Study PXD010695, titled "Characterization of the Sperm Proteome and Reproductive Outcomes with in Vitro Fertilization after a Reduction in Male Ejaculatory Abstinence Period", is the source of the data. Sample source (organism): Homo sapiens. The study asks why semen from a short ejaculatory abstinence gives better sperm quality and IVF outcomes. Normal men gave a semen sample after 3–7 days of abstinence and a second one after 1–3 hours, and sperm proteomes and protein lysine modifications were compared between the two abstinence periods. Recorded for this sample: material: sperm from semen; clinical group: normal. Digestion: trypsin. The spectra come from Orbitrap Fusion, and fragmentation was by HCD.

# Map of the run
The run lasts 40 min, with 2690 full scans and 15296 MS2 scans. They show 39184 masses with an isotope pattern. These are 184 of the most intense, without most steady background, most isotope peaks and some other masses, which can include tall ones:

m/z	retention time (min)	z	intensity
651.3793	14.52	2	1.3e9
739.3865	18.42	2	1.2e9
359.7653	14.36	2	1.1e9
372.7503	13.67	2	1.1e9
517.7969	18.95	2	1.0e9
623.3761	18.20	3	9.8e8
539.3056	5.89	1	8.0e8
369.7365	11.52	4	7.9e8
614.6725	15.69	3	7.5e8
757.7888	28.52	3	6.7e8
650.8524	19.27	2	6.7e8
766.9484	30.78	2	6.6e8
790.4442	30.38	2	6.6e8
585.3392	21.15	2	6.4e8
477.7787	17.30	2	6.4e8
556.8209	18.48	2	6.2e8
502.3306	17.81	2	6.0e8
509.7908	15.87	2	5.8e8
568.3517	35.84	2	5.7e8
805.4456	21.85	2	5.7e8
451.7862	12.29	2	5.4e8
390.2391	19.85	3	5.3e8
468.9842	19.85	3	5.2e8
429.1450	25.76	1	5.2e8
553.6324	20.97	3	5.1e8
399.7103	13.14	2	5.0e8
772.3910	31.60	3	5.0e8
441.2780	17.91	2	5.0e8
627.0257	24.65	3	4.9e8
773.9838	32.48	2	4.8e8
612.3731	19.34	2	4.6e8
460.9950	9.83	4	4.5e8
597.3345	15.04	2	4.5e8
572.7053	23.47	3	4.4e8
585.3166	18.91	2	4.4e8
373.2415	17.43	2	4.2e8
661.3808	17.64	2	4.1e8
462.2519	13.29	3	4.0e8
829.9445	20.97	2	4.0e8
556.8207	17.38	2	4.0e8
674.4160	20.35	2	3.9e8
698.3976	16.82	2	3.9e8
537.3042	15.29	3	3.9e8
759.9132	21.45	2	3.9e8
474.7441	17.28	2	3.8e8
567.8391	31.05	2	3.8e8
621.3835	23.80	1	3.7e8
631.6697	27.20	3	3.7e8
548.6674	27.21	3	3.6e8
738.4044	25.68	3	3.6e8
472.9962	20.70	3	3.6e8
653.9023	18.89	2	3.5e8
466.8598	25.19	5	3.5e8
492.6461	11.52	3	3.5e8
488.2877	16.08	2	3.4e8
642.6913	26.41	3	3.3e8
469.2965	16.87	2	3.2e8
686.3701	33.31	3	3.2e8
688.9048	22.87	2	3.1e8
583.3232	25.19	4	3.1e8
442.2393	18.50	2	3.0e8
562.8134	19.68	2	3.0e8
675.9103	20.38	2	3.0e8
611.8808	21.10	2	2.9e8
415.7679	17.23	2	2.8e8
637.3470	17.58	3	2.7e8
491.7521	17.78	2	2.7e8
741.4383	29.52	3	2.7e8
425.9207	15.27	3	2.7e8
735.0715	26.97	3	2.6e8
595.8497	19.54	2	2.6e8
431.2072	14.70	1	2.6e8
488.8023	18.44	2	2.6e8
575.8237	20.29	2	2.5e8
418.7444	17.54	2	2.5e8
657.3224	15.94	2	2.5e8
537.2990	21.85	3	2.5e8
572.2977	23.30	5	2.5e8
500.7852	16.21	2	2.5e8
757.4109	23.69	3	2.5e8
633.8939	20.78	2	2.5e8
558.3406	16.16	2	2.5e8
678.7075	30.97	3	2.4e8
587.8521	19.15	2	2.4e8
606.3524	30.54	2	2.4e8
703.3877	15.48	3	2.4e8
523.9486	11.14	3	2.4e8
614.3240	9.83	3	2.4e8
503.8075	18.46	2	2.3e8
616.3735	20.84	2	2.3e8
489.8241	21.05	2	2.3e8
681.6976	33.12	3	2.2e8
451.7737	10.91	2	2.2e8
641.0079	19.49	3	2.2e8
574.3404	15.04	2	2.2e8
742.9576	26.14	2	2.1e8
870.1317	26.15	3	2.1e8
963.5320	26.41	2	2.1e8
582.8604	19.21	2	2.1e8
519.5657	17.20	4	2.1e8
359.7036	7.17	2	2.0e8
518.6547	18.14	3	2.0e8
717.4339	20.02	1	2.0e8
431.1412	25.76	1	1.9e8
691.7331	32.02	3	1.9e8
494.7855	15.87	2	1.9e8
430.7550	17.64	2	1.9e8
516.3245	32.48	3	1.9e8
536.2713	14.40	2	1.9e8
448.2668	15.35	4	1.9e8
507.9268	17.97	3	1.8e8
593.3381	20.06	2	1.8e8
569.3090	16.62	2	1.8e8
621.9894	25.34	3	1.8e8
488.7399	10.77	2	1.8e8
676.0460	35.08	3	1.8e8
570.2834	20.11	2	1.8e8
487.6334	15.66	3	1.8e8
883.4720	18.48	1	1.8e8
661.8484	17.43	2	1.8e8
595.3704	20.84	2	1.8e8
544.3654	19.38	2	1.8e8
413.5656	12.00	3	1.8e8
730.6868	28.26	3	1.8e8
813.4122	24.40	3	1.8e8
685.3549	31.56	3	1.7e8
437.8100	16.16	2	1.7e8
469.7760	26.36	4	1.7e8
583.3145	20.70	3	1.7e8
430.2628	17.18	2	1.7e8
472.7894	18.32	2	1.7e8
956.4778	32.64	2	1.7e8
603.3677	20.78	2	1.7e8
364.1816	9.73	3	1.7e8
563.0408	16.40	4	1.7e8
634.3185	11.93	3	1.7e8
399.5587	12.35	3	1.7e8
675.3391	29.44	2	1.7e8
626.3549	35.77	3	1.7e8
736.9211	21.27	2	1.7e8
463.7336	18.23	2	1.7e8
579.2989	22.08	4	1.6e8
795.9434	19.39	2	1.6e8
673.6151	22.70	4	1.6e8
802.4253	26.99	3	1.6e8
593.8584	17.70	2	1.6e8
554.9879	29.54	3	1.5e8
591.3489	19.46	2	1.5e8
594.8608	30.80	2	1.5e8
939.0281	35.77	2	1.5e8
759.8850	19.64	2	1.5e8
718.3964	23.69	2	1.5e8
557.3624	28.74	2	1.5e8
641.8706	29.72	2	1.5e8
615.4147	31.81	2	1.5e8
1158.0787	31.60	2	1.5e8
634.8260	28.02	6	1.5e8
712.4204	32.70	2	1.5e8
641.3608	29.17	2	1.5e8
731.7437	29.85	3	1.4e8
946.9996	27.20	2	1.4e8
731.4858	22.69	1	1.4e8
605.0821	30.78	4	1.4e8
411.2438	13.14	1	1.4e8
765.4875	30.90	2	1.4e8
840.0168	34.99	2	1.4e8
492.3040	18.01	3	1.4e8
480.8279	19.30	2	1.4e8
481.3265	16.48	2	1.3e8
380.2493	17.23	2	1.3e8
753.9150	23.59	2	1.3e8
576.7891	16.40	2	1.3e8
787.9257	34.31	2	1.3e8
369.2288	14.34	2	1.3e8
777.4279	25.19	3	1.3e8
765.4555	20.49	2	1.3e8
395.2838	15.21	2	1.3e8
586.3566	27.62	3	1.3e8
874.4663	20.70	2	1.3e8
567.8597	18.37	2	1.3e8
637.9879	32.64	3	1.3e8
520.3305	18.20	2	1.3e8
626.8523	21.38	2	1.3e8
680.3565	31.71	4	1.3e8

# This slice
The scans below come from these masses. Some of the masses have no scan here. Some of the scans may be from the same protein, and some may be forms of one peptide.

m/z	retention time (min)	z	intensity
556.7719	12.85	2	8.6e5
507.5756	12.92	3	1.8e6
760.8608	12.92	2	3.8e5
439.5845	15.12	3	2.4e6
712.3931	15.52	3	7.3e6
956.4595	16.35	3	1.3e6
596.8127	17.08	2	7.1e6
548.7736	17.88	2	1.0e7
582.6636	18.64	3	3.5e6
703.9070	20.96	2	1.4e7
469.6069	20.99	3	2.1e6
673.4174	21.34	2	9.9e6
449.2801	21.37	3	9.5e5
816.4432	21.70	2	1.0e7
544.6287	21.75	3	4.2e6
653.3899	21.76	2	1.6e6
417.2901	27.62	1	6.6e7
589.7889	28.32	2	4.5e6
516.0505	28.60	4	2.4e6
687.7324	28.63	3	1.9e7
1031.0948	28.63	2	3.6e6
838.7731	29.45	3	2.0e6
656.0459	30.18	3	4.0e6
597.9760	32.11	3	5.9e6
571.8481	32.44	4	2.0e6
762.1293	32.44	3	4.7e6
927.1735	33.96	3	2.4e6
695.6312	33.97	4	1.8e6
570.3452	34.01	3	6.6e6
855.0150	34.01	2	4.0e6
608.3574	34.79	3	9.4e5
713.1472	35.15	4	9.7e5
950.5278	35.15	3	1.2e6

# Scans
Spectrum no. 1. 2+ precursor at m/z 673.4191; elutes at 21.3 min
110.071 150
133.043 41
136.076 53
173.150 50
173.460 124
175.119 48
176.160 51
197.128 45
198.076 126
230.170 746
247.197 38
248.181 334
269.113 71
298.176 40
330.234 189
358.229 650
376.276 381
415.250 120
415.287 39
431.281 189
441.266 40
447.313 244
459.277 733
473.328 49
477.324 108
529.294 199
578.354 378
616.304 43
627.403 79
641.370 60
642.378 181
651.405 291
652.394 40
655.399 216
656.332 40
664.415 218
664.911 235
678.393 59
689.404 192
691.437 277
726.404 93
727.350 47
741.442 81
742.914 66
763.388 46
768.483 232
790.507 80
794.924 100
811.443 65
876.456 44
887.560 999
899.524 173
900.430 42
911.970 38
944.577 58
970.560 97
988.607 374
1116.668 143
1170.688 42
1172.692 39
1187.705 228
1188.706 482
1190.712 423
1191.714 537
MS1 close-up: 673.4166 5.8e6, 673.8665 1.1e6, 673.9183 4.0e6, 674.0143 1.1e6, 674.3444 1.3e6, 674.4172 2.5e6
Assignment: (+229.16)-QTPVIMAK(+229.16)
ID confidence: 0.99
Source protein: Protein CIMAP1C (CIMAP1C, Q8IXM7)
Fragment matches:
  197.128 internal-PV
  230.170 tag ion
  298.176 internal-TPV
  330.234 a1
  358.229 b1
  376.276 y1
  431.281 a2
  441.266 b2-18
  447.313 y2
  459.277 b2
  578.354 y3
  627.403 a4
  655.399 b4
  664.415 parent-18^2
  664.911 parent-17^2
  691.437 y4
  768.483 b5
  790.507 y5
  887.560 y6
  899.524 b6
  970.560 b7
  988.607 y7

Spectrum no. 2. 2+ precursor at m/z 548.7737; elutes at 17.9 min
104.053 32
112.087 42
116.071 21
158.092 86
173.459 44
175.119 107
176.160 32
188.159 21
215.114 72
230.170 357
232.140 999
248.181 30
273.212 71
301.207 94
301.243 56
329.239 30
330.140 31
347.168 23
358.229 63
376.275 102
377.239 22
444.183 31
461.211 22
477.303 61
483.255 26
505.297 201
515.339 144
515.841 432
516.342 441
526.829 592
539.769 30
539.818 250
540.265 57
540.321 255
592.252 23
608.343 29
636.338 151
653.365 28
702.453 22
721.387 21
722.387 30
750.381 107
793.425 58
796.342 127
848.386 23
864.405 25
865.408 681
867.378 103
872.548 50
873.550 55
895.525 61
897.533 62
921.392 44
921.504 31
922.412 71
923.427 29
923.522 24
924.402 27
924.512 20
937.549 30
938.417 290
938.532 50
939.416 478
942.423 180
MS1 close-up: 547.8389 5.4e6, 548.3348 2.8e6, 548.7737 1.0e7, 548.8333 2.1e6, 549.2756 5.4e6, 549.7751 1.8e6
Assignment: (+229.16)-AGFMNDGR
ID confidence: 0.99
Source protein: Aldehyde oxidase (AOX1, Q06278)
Fragment matches:
  104.053 immonium M
  112.087 immonium R-17
  158.092 y1-17
  175.119 y1
  215.114 y2-17
  230.170 tag ion
  232.140 y2
  273.212 a1
  301.207 b1
  330.140 y3-17
  347.168 y3
  358.229 b2
  444.183 y4-17
  461.211 y4
  477.303 a3
  505.297 b3
  539.769 parent-18^2
  540.265 parent-17^2
  592.252 y5
  608.343 a4
  636.338 b4
  722.387 a5
  750.381 b5
  796.342 y7
  848.386 b6-17
  865.408 b6

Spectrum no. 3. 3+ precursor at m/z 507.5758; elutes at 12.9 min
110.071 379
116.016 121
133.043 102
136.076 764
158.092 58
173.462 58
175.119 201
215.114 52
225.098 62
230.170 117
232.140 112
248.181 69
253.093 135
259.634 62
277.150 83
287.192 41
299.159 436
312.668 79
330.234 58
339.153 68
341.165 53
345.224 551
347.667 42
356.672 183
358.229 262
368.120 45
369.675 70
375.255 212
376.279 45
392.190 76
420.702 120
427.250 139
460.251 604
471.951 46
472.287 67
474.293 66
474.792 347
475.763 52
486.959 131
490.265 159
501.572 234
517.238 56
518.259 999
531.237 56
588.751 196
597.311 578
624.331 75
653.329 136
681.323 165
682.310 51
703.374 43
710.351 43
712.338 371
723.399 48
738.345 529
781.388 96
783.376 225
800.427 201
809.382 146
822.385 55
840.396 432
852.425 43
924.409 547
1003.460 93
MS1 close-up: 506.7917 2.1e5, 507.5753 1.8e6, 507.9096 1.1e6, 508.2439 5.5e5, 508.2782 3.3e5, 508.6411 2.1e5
Assignment: (+229.16)-GAC(+57.02)YGADHDLGR
ID confidence: 0.99
Source protein: All-trans-retinol 13,14-reductase (RETSAT, Q6NUM9)
Fragment matches:
  110.071 immonium H
  133.043 immonium C(cam)
  136.076 immonium Y
  158.092 y1-17
  175.119 y1
  215.114 y2-17
  225.098 internal-DH-28
  230.170 tag ion
  232.140 y2
  253.093 internal-DH
  287.192 b1
  299.159 y5^2
  330.234 a2
  345.224 y3
  347.667 y6-18^2
  356.672 y6^2
  358.229 b2
  368.120 internal-DHD
  392.190 y7^2
  420.702 y8^2
  460.251 y4
  490.265 a3
  501.572 parent-18^3
  518.259 b3
  531.237 b8^2
  588.751 b9^2
  597.311 y5
  653.329 a4
  681.323 b4
  710.351 a5
  712.338 y6
  738.345 b5
  781.388 a6
  783.376 y7
  809.382 b6
  822.385 y8-18
  840.396 y8
  924.409 b7
  1003.460 y9

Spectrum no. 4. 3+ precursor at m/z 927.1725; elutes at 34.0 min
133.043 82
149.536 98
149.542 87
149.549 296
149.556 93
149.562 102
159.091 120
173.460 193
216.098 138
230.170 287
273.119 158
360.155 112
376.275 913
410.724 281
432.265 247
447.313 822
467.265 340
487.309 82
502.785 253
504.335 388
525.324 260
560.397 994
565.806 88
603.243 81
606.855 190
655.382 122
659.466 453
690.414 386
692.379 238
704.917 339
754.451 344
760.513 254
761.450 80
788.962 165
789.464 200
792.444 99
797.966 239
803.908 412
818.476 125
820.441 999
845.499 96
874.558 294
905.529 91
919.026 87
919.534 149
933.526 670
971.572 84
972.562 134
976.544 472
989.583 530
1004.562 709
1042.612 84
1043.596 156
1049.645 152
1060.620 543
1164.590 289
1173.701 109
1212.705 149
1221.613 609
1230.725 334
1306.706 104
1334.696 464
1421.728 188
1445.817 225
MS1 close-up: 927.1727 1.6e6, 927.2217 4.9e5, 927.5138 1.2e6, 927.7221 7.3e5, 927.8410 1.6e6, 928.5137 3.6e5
Assignment: (+229.16)-TTPYQIAC(+57.02)GISQGLADNTVIAK(+229.16)
ID confidence: 0.99
Source protein: Threonine--tRNA ligase 1, cytoplasmic (TARS1, P26639)
Fragment matches:
  133.043 immonium C(cam)
  216.098 internal-SQ
  230.170 tag ion
  273.119 internal-SQG
  376.275 y1
  432.265 b2
  447.313 y2
  560.397 y3
  606.855 y10-18^2
  659.466 y4
  692.379 b4
  760.513 y5
  792.444 a5
  820.441 b5
  874.558 y6
  905.529 a6
  933.526 b6
  971.572 y7-18
  972.562 y7-17
  989.583 y7
  1004.562 b7
  1042.612 y8-18
  1043.596 y8-17
  1060.620 y8
  1164.590 b8
  1173.701 y9
  1212.705 y10-18
  1221.613 b9
  1230.725 y10
  1306.706 a10
  1334.696 b10
  1421.728 b11
  1445.817 y12

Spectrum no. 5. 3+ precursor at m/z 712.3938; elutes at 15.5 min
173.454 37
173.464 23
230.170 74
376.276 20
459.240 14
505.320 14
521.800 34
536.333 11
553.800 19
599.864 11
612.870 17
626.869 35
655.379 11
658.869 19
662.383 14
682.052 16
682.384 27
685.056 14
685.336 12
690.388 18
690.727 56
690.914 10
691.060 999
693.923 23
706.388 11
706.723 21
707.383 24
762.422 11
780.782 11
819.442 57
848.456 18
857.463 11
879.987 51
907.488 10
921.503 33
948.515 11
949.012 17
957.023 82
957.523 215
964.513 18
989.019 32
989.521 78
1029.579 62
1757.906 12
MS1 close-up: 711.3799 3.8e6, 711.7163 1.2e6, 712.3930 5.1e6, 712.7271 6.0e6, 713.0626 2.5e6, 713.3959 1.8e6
Assignment: (+229.16)-M(+15.99)GGEEK(+229.16)PIGAGEEK(+229.16)
ID confidence: 0.90
Source protein: Threonine--tRNA ligase 1, cytoplasmic (TARS1, P26639)
Fragment matches:
  230.170 tag ion
  376.276 y1
  505.320 y2
  553.800 b6^2
  658.869 b8^2
  685.336 b5-64
  691.060 parent-64^3
  693.923 y9^2
  706.388 parent-18^3
  706.723 parent-17^3
  762.422 y5
  819.442 y6
  879.987 y13^2
  1029.579 y8

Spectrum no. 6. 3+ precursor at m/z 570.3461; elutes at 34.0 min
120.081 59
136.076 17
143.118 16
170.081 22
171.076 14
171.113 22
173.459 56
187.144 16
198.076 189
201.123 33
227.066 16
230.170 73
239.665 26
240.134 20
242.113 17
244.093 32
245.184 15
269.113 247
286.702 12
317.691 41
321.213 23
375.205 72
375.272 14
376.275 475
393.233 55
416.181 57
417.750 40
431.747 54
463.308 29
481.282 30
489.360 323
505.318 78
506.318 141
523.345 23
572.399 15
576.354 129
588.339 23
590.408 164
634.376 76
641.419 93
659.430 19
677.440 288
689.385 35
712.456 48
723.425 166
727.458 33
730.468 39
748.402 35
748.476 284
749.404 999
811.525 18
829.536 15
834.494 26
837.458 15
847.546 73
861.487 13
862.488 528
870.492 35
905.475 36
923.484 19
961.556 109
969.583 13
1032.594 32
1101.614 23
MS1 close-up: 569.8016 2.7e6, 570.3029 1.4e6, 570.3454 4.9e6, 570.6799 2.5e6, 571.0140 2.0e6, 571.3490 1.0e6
Assignment: (+229.16)-YIQDIVASTLK(+229.16)
ID confidence: 0.99
Source protein: Aldehyde oxidase (AOX1, Q06278)
Fragment matches:
  136.076 immonium Y
  143.118 internal-VA-28
  171.113 internal-VA
  230.170 tag ion
  244.093 internal-QD
  245.184 y2^2
  286.702 y3-18^2
  376.275 y1
  393.233 b1
  489.360 y2
  506.318 b2
  572.399 y3-18
  590.408 y3
  634.376 b3
  659.430 y4-18
  677.440 y4
  730.468 y5-18
  748.476 y5
  749.404 b4
  829.536 y6-18
  834.494 a5
  847.546 y6
  862.488 b5
  961.556 b6
  1032.594 b7
  1101.614 b8-18

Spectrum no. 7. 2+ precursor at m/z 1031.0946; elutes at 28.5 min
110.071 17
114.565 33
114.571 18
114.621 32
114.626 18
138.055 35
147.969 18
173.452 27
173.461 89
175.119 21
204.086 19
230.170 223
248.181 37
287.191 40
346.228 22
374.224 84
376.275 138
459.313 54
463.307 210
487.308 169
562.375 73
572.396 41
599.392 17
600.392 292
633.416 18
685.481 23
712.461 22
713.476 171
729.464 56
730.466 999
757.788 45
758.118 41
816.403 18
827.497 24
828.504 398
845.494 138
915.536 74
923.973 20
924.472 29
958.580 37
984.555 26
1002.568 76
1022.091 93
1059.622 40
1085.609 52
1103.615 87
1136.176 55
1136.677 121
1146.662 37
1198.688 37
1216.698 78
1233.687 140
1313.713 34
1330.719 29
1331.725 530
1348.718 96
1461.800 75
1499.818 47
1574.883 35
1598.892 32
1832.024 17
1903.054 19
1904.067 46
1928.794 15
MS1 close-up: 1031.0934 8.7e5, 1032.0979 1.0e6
Assignment: (+229.16)-GSLLIDSSTIDPAVSK(+229.16)
ID confidence: 0.99
Source protein: 3-hydroxyisobutyrate dehydrogenase, mitochondrial (HIBADH, P31937)
Fragment matches:
  230.170 tag ion
  287.191 b1
  346.228 a2
  374.224 b2
  376.275 y1
  459.313 a3
  463.307 y2
  487.308 b3
  562.375 y3
  572.396 a4
  600.392 b4
  633.416 y4
  685.481 a5
  712.461 y5-18
  713.476 b5
  730.466 y5
  828.504 b6
  845.494 y6
  915.536 b7
  958.580 y7
  984.555 b8-18
  1002.568 b8
  1022.091 parent-18^2
  1059.622 y8
  1085.609 b9-18
  1103.615 b9
  1146.662 y9
  1198.688 b10-18
  1216.698 b10
  1233.687 y10
  1313.713 b11-18
  1331.725 b11
  1348.718 y11
  1461.800 y12
  1499.818 b13
  1574.883 y13
  1598.892 b14

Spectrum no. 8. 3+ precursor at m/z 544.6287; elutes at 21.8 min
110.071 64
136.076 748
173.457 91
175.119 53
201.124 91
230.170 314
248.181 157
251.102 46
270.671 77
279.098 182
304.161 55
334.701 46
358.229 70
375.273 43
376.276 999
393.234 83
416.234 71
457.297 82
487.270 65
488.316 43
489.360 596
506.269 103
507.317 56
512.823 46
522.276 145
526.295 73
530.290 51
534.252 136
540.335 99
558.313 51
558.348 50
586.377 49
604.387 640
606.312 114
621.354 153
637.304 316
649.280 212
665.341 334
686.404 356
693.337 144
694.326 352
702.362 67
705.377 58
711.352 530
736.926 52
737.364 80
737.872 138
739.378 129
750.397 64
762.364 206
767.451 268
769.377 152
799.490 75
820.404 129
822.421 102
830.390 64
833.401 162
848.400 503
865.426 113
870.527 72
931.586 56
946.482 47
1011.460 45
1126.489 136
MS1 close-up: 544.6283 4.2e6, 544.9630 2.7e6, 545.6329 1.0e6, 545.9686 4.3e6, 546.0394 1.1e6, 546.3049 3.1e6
Assignment: (+229.16)-QVTQLAIDTEER
ID confidence: 0.99
Source protein: Eukaryotic translation initiation factor 4 gamma 1 (EIF4G1, Q04637)
Fragment matches:
  175.119 y1
  230.170 tag ion
  304.161 y2
  358.229 b1
  457.297 b2
  534.252 y4
  540.335 b3-18
  558.348 b3
  649.280 y5
  686.404 b4
  762.364 y6
  799.490 b5
  833.401 y7
  870.527 b6
  946.482 y8

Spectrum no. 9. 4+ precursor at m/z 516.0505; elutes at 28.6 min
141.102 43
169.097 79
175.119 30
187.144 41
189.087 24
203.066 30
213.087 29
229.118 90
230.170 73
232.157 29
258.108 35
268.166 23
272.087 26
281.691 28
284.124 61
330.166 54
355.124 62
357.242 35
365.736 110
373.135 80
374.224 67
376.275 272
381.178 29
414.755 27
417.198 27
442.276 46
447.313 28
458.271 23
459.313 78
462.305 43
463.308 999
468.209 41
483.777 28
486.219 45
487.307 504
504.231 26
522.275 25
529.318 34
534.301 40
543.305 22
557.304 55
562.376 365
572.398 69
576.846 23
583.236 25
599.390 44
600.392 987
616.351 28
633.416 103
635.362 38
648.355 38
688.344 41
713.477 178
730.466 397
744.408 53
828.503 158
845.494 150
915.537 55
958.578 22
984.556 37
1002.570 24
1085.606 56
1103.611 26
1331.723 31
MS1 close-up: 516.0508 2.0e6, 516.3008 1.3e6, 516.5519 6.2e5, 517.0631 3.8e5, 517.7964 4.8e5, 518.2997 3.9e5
Same neutral mass as scan 7, in a different charge state and at about the same time. Recurring here: scan 7's b11, y1, y2, y3, y4, y5, y6 and y7.
Assignment: (+229.16)-GSLLIDSSTIDPAVSK(+229.16)
ID confidence: 0.99
Source protein: 3-hydroxyisobutyrate dehydrogenase, mitochondrial (HIBADH, P31937)
Fragment matches:
  141.102 internal-PA-28
  169.097 internal-PA
  189.087 internal-ST
  203.066 internal-DS
  213.087 internal-DP
  229.118 internal-ID
  230.170 tag ion
  232.157 y2^2
  268.166 internal-PAV
  281.691 y3^2
  284.124 internal-DPA
  330.166 internal-TID
  365.736 y5^2
  374.224 b2
  376.275 y1
  417.198 internal-STID
  459.313 a3
  463.308 y2
  487.307 b3
  562.376 y3
  572.398 a4
  600.392 b4
  633.416 y4
  713.477 b5
  730.466 y5
  828.503 b6
  845.494 y6
  915.537 b7
  958.578 y7
  984.556 b8-18
  1002.570 b8
  1085.606 b9-18
  1103.611 b9
  1331.723 b11

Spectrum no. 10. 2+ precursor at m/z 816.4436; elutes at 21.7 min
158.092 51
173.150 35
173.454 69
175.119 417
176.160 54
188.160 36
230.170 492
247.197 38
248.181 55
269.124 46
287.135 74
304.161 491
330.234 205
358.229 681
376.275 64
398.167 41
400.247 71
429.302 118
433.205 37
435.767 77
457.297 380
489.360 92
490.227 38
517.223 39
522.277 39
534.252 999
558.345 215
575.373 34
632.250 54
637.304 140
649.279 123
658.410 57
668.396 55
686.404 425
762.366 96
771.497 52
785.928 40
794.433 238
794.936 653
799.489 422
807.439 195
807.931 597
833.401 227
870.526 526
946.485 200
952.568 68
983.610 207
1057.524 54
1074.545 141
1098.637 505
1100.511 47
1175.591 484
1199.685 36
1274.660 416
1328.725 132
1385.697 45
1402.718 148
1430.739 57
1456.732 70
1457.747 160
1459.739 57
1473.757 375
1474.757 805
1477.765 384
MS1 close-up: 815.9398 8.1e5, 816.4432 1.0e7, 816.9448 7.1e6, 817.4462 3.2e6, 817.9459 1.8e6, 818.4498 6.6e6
Same neutral mass as scan 8, in a different charge state and at about the same time. The peaks in common include scan 8's b6, y1, y2, y4, y5, y6, y7 and y8.
Assignment: (+229.16)-QVTQLAIDTEER
ID confidence: 0.99
Source protein: Eukaryotic translation initiation factor 4 gamma 1 (EIF4G1, Q04637)
Fragment matches:
  158.092 y1-17
  175.119 y1
  230.170 tag ion
  287.135 y2-17
  304.161 y2
  330.234 a1
  358.229 b1
  429.302 a2
  433.205 y3
  457.297 b2
  517.223 y4-17
  534.252 y4
  558.345 b3
  632.250 y5-17
  649.279 y5
  658.410 a4
  668.396 b4-18
  686.404 b4
  762.366 y6
  771.497 a5
  799.489 b5
  807.439 parent-18^2
  807.931 parent-17^2
  833.401 y7
  870.526 b6
  946.485 y8
  983.610 b7
  1057.524 y9-17
  1074.545 y9
  1098.637 b8
  1175.591 y10
  1199.685 b9
  1274.660 y11
  1328.725 b10

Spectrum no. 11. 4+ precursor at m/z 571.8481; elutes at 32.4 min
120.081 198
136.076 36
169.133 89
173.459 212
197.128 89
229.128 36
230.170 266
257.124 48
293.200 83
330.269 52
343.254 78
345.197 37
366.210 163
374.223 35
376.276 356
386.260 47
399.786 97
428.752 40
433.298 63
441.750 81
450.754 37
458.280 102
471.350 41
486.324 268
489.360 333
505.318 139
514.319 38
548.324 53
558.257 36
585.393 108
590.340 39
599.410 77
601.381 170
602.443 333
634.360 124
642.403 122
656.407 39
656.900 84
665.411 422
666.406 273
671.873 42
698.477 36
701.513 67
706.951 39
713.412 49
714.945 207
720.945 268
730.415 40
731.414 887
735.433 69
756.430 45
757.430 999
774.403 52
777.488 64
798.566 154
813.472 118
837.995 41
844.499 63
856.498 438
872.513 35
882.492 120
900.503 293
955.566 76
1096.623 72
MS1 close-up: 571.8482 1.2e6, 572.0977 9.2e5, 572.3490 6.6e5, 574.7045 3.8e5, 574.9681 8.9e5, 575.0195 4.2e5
Assignment: (+229.16)-DILADVVQK(+229.16)LPEEK(+229.16)
ID confidence: 0.99
Source protein: Aldehyde oxidase (AOX1, Q06278)
Fragment matches:
  230.170 tag ion
  345.197 b1
  366.210 y4^2
  376.276 y1
  458.280 b2
  471.350 internal-K(+229.16)L
  486.324 internal-QK(+229.16)
  505.318 y2
  585.393 internal-VQK(+229.16)
  599.410 internal-QK(+229.16)L
  601.381 y6^2
  634.360 y3
  642.403 b4
  656.407 y7-18^2
  656.900 y7-17^2
  665.411 y7^2
  698.477 internal-VQK(+229.16)L
  714.945 y8^2
  720.945 b9^2
  731.414 y4
  757.430 b5
  777.488 b10^2
  813.472 y10-17^2
  844.499 y5
  856.498 b6
  955.566 b7

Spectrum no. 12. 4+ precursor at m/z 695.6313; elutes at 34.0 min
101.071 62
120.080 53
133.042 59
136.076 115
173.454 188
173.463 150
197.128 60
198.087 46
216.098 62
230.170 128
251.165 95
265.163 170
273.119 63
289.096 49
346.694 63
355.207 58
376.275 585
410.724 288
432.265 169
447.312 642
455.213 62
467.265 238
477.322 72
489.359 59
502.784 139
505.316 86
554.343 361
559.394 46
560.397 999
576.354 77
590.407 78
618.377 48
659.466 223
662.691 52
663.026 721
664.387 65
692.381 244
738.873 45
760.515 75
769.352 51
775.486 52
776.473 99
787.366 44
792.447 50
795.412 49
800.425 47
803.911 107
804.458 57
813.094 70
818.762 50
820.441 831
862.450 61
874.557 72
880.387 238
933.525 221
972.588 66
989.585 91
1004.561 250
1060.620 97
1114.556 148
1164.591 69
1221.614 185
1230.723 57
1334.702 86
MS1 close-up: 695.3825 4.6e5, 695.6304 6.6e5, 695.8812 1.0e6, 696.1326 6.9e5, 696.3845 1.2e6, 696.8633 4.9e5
Same neutral mass as scan 4, at another charge and at about the same time. Recurring here: that scan's y2, y3, y4, y5, y6, y7, y8 and y10.
Assignment: (+229.16)-TTPYQIAC(+57.02)GISQGLADNTVIAK(+229.16)
ID confidence: 0.99
Source protein: Threonine--tRNA ligase 1, cytoplasmic (TARS1, P26639)
Fragment matches:
  101.071 immonium Q
  133.042 immonium C(cam)
  136.076 immonium Y
  198.087 internal-SQ-18
  216.098 internal-SQ
  230.170 tag ion
  273.119 internal-SQG
  289.096 internal-AC(+57.02)G
  376.275 y1
  432.265 b2
  447.312 y2
  560.397 y3
  659.466 y4
  664.387 a4
  692.381 b4
  760.515 y5
  792.447 a5
  820.441 b5
  874.557 y6
  933.525 b6
  989.585 y7
  1004.561 b7
  1060.620 y8
  1164.591 b8
  1221.614 b9
  1230.723 y10
  1334.702 b10

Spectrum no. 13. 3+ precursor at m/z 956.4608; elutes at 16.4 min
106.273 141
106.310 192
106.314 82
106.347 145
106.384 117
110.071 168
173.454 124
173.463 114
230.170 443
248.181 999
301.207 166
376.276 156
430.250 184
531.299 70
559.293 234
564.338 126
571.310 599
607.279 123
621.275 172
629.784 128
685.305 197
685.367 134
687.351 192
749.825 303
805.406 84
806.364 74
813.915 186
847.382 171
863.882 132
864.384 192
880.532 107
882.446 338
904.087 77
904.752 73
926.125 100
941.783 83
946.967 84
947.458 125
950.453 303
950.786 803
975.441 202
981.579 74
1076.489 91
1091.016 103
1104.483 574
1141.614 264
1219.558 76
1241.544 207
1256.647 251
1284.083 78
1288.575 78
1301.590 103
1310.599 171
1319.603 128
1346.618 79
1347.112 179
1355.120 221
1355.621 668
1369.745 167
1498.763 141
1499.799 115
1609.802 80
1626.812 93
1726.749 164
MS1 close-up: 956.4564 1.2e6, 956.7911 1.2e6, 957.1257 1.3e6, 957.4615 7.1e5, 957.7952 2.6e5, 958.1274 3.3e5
Assignment: unknown

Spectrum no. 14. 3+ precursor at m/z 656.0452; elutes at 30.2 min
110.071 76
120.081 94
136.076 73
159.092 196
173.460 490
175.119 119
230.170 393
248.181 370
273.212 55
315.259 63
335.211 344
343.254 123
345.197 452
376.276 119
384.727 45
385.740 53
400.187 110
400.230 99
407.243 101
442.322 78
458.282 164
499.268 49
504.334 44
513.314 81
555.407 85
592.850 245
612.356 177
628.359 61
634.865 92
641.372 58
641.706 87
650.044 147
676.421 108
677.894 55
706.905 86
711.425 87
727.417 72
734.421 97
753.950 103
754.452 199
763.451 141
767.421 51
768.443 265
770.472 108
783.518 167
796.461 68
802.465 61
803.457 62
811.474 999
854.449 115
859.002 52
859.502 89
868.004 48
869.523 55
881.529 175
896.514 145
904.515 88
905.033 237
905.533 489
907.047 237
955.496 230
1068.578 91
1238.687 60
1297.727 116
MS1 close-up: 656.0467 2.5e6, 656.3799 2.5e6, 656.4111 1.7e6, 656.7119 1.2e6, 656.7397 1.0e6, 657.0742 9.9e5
Assignment: (+229.16)-DPGIVGLLTSDRLPAGR
ID confidence: 0.99
Source protein: N-acetylglucosamine-6-phosphate deacetylase (AMDHD2, Q9Y303)
Fragment matches:
  175.119 y1
  230.170 tag ion
  335.211 y6^2
  345.197 b1
  400.230 y4
  499.268 b3
  513.314 y5
  612.356 b4
  628.359 y12^2
  650.044 parent-18^3
  677.894 y13^2
  711.425 b5
  727.417 b12^2
  767.421 y7-17
  768.443 b6
  802.465 y16-18^2
  811.474 y16^2
  854.449 y8-17
  859.002 b15-18^2
  859.502 b15-18^2 13C
  868.004 b15^2
  881.529 b7
  896.514 b16^2
  955.496 y9-17
  1068.578 y10-17
  1238.687 y12-17
  1297.727 b11

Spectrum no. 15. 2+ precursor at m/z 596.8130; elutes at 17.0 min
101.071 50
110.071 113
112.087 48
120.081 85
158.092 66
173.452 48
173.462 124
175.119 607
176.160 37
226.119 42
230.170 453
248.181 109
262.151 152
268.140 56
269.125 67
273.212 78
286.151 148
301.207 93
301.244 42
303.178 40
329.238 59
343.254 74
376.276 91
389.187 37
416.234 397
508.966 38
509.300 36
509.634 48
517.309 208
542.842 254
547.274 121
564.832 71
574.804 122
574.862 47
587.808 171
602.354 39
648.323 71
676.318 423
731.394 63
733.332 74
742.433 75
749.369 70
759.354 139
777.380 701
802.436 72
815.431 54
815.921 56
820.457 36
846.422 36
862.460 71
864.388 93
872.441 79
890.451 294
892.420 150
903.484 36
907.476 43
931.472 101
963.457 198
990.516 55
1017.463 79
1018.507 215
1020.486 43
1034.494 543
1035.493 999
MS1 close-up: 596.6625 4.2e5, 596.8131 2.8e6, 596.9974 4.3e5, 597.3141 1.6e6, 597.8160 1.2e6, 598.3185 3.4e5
Assignment: (+229.16)-ADMETLQR
ID confidence: 0.99
Source protein: Threonine--tRNA ligase 1, cytoplasmic (TARS1, P26639)
Fragment matches:
  101.071 immonium Q
  112.087 immonium R-17
  158.092 y1-17
  175.119 y1
  230.170 tag ion
  273.212 a1
  286.151 y2-17
  301.207 b1
  303.178 y2
  416.234 b2
  517.309 y4
  547.274 b3
  587.808 parent-18^2
  648.323 a4
  676.318 b4
  759.354 b5-18
  862.460 a6
  872.441 b6-18
  890.451 b6
  892.420 y7
  990.516 a7
  1018.507 b7

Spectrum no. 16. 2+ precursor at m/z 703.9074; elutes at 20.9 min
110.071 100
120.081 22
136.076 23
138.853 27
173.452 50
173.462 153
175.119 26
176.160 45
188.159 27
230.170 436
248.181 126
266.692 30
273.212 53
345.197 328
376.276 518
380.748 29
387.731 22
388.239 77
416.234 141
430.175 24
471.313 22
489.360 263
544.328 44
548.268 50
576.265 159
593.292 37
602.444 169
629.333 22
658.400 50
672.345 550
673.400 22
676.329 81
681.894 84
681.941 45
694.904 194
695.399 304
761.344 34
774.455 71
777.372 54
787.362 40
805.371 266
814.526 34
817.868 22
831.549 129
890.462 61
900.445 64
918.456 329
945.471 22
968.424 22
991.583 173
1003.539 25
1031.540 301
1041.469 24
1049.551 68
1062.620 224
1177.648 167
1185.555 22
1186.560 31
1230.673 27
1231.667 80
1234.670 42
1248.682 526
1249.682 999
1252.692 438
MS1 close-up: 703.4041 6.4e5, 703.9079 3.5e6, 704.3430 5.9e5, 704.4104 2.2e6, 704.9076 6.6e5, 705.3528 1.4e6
Assignment: (+229.16)-DAC(+57.02)QTLLK(+229.16)
ID confidence: 0.99
Source protein: Aldehyde oxidase (AOX1, Q06278)
Fragment matches:
  230.170 tag ion
  345.197 b1
  376.276 y1
  388.239 a2
  416.234 b2
  489.360 y2
  548.268 a3
  576.265 b3
  602.444 y3
  694.904 parent-18^2
  695.399 parent-17^2
  777.372 a5
  787.362 b5-18
  805.371 b5
  814.526 y5-17
  831.549 y5
  890.462 a6
  900.445 b6-18
  918.456 b6
  991.583 y6
  1003.539 a7
  1031.540 b7
  1062.620 y7

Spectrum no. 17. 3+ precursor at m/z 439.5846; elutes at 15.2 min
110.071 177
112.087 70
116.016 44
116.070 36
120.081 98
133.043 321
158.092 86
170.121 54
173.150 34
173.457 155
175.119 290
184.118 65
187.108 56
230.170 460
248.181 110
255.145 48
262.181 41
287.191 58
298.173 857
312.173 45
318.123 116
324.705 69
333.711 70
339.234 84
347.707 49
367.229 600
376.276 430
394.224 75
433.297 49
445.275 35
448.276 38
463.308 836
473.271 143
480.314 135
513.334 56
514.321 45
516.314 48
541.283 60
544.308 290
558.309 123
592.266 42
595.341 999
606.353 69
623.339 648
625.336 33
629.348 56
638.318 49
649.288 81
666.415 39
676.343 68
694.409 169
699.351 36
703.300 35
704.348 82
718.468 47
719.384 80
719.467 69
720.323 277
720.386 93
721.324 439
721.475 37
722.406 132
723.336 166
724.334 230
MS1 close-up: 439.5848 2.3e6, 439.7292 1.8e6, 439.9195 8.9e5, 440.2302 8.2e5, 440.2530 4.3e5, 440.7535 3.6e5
Assignment: (+229.16)-HIDVC(+57.02)SK(+229.16)
ID confidence: 0.99
Source protein: Solute carrier family 12 member 6 (SLC12A6, Q9UHW9)
Fragment matches:
  110.071 immonium H
  133.043 immonium C(cam)
  184.118 b1^2
  230.170 tag ion
  298.173 b3^2
  312.173 y3^2
  339.234 a1
  347.707 b4^2
  367.229 b1
  376.276 y1
  463.308 y2
  480.314 b2
  595.341 b3
  623.339 y3
  666.415 a4
  694.409 b4
  722.406 y4

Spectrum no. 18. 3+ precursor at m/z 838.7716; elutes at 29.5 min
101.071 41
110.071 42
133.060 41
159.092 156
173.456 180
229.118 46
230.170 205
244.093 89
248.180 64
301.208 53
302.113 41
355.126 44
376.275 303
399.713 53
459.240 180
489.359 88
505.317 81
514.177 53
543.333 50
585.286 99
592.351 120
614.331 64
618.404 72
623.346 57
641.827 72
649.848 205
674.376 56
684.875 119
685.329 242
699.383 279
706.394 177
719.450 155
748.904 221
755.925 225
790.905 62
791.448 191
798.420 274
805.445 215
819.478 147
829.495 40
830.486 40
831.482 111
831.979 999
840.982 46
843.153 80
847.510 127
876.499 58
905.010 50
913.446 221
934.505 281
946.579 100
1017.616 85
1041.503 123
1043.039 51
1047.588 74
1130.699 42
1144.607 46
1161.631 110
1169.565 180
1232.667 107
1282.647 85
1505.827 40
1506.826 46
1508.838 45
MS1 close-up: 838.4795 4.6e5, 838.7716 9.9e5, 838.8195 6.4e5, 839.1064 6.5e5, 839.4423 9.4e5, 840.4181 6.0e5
Assignment: (+229.16)-NDPELDQQLANLDLNSEK(+229.16)
ID confidence: 0.99
Source protein: ATP-dependent RNA helicase DDX3Y (DDX3Y, O15523)
Fragment matches:
  101.071 immonium Q
  230.170 tag ion
  376.275 y1
  459.240 b2
  505.317 y2
  592.351 y3
  685.329 b4
  706.394 y4
  798.420 b5
  819.478 y5
  913.446 b6
  934.505 y6
  1041.503 b7
  1047.588 y7
  1144.607 y8-17
  1161.631 y8
  1169.565 b8
  1232.667 y9
  1282.647 b9

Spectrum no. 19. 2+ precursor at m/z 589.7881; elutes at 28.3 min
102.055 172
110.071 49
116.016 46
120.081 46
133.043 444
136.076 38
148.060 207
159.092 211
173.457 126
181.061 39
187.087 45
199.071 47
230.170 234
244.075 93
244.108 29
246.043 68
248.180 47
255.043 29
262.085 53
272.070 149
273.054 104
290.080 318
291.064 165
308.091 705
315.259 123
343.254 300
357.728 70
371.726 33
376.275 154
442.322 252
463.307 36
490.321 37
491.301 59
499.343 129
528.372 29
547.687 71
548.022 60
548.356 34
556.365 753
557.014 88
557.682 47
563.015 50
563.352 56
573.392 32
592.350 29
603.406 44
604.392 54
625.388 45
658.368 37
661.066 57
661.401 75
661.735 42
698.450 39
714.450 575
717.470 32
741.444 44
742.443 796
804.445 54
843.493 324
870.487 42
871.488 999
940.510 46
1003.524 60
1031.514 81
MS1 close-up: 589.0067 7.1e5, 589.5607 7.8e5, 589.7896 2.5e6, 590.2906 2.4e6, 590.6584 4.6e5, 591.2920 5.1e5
Assignment: unidentified

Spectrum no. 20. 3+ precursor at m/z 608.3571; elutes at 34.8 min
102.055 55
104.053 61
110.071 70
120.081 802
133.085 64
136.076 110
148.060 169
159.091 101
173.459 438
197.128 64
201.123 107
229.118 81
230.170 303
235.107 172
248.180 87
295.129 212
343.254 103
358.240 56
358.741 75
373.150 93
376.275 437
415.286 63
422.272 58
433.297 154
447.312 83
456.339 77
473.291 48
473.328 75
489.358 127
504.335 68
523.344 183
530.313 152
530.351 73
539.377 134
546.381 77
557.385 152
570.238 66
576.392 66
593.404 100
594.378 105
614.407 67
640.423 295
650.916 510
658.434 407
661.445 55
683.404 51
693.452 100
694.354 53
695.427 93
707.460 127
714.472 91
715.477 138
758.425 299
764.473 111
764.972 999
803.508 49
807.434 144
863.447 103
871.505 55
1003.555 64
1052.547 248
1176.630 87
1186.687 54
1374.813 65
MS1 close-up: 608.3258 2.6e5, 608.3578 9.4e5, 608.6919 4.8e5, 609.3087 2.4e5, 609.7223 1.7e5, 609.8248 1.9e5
Assignment: (+229.16)-LLTTIGK(+229.16)DLDFE
ID confidence: 0.99
Source protein: Eukaryotic translation initiation factor 4 gamma 1 (EIF4G1, Q04637) (or a close relative)
Fragment matches:
  102.055 immonium E
  120.081 immonium F
  148.060 y1
  201.123 internal-DL-28
  229.118 internal-DL
  230.170 tag ion
  295.129 y2
  343.254 b1
  415.286 internal-GK(+229.16)
  456.339 b2
  473.291 internal-K(+229.16)D
  530.313 internal-GK(+229.16)D
  539.377 b3-18
  557.385 b3
  593.404 b7^2
  640.423 b4-18
  650.916 b8^2
  658.434 b4
  707.460 b9^2
  764.972 b10^2
  1052.547 y7

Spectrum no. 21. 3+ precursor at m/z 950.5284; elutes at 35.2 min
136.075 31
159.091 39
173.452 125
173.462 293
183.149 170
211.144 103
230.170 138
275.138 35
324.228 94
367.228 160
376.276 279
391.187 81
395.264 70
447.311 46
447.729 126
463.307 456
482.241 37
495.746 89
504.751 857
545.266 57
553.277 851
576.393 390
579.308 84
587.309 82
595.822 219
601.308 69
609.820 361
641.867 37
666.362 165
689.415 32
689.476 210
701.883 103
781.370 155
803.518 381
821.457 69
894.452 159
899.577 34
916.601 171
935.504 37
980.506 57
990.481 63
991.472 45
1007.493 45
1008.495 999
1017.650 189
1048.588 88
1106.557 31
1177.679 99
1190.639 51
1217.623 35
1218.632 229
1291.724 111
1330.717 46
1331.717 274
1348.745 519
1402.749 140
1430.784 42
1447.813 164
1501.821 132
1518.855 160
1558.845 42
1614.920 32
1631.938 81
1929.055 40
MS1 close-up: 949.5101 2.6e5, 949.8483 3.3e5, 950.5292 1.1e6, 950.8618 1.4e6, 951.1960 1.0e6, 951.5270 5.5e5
Assignment: (+229.16)-HPDSDLNPILAVGNC(+57.02)TLNLLSK(+229.16)
ID confidence: 0.99
Source protein: Aldehyde oxidase (AOX1, Q06278)
Fragment matches:
  183.149 internal-PI-28
  211.144 internal-PI
  230.170 tag ion
  324.228 internal-PIL
  367.228 b1
  376.276 y1
  391.187 b5^2
  395.264 internal-PILA
  447.729 b6^2
  463.307 y2
  495.746 b7-18^2
  504.751 b7^2
  553.277 b8^2
  576.393 y3
  579.308 b3
  601.308 b9-17^2
  609.820 b9^2
  666.362 b10^2
  689.476 y4
  701.883 b11^2
  781.370 b5
  803.518 y5
  894.452 b6
  899.577 y6-17
  916.601 y6
  980.506 a7
  990.481 b7-18
  991.472 b7-17
  1008.495 b7
  1017.650 y7
  1177.679 y8
  1190.639 a9
  1218.632 b9
  1291.724 y9
  1331.717 b10
  1348.745 y10
  1402.749 b11
  1430.784 y11-17
  1447.813 y11
  1501.821 b12
  1518.855 y12
  1558.845 b13
  1614.920 y13-17
  1631.938 y13

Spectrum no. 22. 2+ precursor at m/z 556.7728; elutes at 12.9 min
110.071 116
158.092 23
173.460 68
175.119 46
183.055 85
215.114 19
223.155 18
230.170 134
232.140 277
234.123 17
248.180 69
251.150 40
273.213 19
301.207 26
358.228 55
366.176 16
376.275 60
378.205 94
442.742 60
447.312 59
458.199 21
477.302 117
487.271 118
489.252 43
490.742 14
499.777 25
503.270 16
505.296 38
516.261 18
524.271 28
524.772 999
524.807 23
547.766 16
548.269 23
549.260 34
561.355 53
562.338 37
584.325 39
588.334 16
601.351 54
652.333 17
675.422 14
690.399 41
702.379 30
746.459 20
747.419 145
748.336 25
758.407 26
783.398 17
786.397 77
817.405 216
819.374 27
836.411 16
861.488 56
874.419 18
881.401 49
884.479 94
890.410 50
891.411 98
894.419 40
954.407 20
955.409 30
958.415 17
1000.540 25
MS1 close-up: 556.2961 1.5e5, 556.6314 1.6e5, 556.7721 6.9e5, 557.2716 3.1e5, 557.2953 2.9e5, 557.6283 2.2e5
Compared with scan 2, this peptide measures about 16.00 Da heavier. Shared peaks include that scan's b1, b2, b3, y1 and y2. Moved by the same mass: scan 2's b4 to 652.333, b6 to 881.401.
Assignment: (+229.16)-AGFM(+15.99)NDGR
ID confidence: 0.99
Source protein: Aldehyde oxidase (AOX1, Q06278)
Fragment matches:
  158.092 y1-17
  175.119 y1
  215.114 y2-17
  230.170 tag ion
  232.140 y2
  273.213 a1
  301.207 b1
  358.228 b2
  477.302 a3
  505.296 b3
  524.772 parent-64^2
  547.766 parent-18^2
  588.334 b4-64
  652.333 b4
  702.379 b5-64
  748.336 y7-64
  817.405 b6-64
  874.419 b7-64
  881.401 b6

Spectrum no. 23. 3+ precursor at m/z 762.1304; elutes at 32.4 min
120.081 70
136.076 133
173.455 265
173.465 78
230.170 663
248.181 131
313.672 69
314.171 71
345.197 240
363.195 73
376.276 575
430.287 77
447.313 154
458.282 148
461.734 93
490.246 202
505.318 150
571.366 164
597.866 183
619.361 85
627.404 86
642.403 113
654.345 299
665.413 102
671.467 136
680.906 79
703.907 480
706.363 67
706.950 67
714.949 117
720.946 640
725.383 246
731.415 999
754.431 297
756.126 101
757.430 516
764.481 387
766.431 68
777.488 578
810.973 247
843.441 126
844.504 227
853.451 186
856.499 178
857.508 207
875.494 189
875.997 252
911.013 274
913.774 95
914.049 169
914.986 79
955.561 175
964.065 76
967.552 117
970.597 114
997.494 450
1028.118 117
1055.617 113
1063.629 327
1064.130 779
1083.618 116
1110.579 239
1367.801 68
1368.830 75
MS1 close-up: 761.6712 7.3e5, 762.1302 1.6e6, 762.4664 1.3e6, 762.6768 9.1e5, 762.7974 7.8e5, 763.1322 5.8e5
Same neutral mass as scan 11, at another charge and at about the same time. The peaks in common include that scan's b9^2, b10^2, y1, y2, y4, y5, y7^2 and y8^2.
Assignment: (+229.16)-DILADVVQK(+229.16)LPEEK(+229.16)
ID confidence: 0.99
Source protein: Aldehyde oxidase (AOX1, Q06278)
Fragment matches:
  230.170 tag ion
  314.171 internal-DVV
  345.197 b1
  376.276 y1
  430.287 a2
  458.282 b2
  505.318 y2
  571.366 b3
  642.403 b4
  665.413 y7^2
  714.949 y8^2
  720.946 b9^2
  731.415 y4
  756.126 parent-18^3
  757.430 b5
  764.481 y9^2
  777.488 b10^2
  844.504 y5
  856.499 b6
  857.508 y11^2
  914.049 y12^2
  955.561 b7
  970.597 y13^2
  1083.618 b8

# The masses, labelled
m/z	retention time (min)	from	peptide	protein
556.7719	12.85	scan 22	(+229.16)-AGFM(+15.99)NDGR	AOX1
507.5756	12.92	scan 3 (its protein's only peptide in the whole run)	(+229.16)-GAC(+57.02)YGADHDLGR	RETSAT (rests on one peptide)
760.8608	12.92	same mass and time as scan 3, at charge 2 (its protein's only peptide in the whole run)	(+229.16)-GAC(+57.02)YGADHDLGR	RETSAT (rests on one peptide)
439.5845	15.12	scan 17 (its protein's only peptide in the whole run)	(+229.16)-HIDVC(+57.02)SK(+229.16)	SLC12A6 (rests on one peptide)
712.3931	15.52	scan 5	(+229.16)-M(+15.99)GGEEK(+229.16)PIGAGEEK(+229.16)	TARS1
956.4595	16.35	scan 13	no label	-
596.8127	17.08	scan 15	(+229.16)-ADMETLQR	TARS1
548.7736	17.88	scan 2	(+229.16)-AGFMNDGR	AOX1
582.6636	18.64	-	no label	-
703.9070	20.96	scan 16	(+229.16)-DAC(+57.02)QTLLK(+229.16)	AOX1
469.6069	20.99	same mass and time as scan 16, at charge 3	(+229.16)-DAC(+57.02)QTLLK(+229.16)	AOX1
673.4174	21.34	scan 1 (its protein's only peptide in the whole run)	(+229.16)-QTPVIMAK(+229.16)	CIMAP1C (rests on one peptide)
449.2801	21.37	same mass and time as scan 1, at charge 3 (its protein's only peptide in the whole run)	(+229.16)-QTPVIMAK(+229.16)	CIMAP1C (rests on one peptide)
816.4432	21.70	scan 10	(+229.16)-QVTQLAIDTEER	EIF4G1
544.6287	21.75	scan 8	(+229.16)-QVTQLAIDTEER	EIF4G1
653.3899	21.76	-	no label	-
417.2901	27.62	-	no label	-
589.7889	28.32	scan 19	no label	-
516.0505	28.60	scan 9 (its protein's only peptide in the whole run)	(+229.16)-GSLLIDSSTIDPAVSK(+229.16)	HIBADH (rests on one peptide)
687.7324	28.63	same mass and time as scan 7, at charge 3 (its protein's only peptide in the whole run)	(+229.16)-GSLLIDSSTIDPAVSK(+229.16)	HIBADH (rests on one peptide)
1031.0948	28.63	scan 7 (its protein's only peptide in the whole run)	(+229.16)-GSLLIDSSTIDPAVSK(+229.16)	HIBADH (rests on one peptide)
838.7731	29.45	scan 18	(+229.16)-NDPELDQQLANLDLNSEK(+229.16)	DDX3Y
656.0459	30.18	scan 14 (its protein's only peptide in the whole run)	(+229.16)-DPGIVGLLTSDRLPAGR	AMDHD2 (rests on one peptide)
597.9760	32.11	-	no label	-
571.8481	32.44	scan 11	(+229.16)-DILADVVQK(+229.16)LPEEK(+229.16)	AOX1
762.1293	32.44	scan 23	(+229.16)-DILADVVQK(+229.16)LPEEK(+229.16)	AOX1
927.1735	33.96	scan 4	(+229.16)-TTPYQIAC(+57.02)GISQGLADNTVIAK(+229.16)	TARS1
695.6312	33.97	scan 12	(+229.16)-TTPYQIAC(+57.02)GISQGLADNTVIAK(+229.16)	TARS1
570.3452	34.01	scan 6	(+229.16)-YIQDIVASTLK(+229.16)	AOX1
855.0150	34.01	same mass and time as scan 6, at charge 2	(+229.16)-YIQDIVASTLK(+229.16)	AOX1
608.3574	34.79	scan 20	(+229.16)-LLTTIGK(+229.16)DLDFE	EIF4G1 (or a close relative)
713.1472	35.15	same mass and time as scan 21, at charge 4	(+229.16)-HPDSDLNPILAVGNC(+57.02)TLNLLSK(+229.16)	AOX1
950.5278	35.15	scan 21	(+229.16)-HPDSDLNPILAVGNC(+57.02)TLNLLSK(+229.16)	AOX1

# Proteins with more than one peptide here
- Scans 2, 6, 11, 16, 21, 22 and 23: 5 peptides of Aldehyde oxidase (AOX1, Q06278). These scans cover residues 317-330, 363-384, 780-790, 857-864 and 1101-1108 of its 1338 residues.
- Scans 4, 5, 12 and 15: 3 peptides of Threonine--tRNA ligase 1, cytoplasmic (TARS1, P26639). These scans cover residues 13-26, 100-121 and 289-296 of its 723 residues.
- Scans 8, 10 and 20: 2 peptides of Eukaryotic translation initiation factor 4 gamma 1 (EIF4G1, Q04637). These scans cover residues 782-793 and 938-949 of its 1599 residues. 1 of the peptides could also come from a close relative.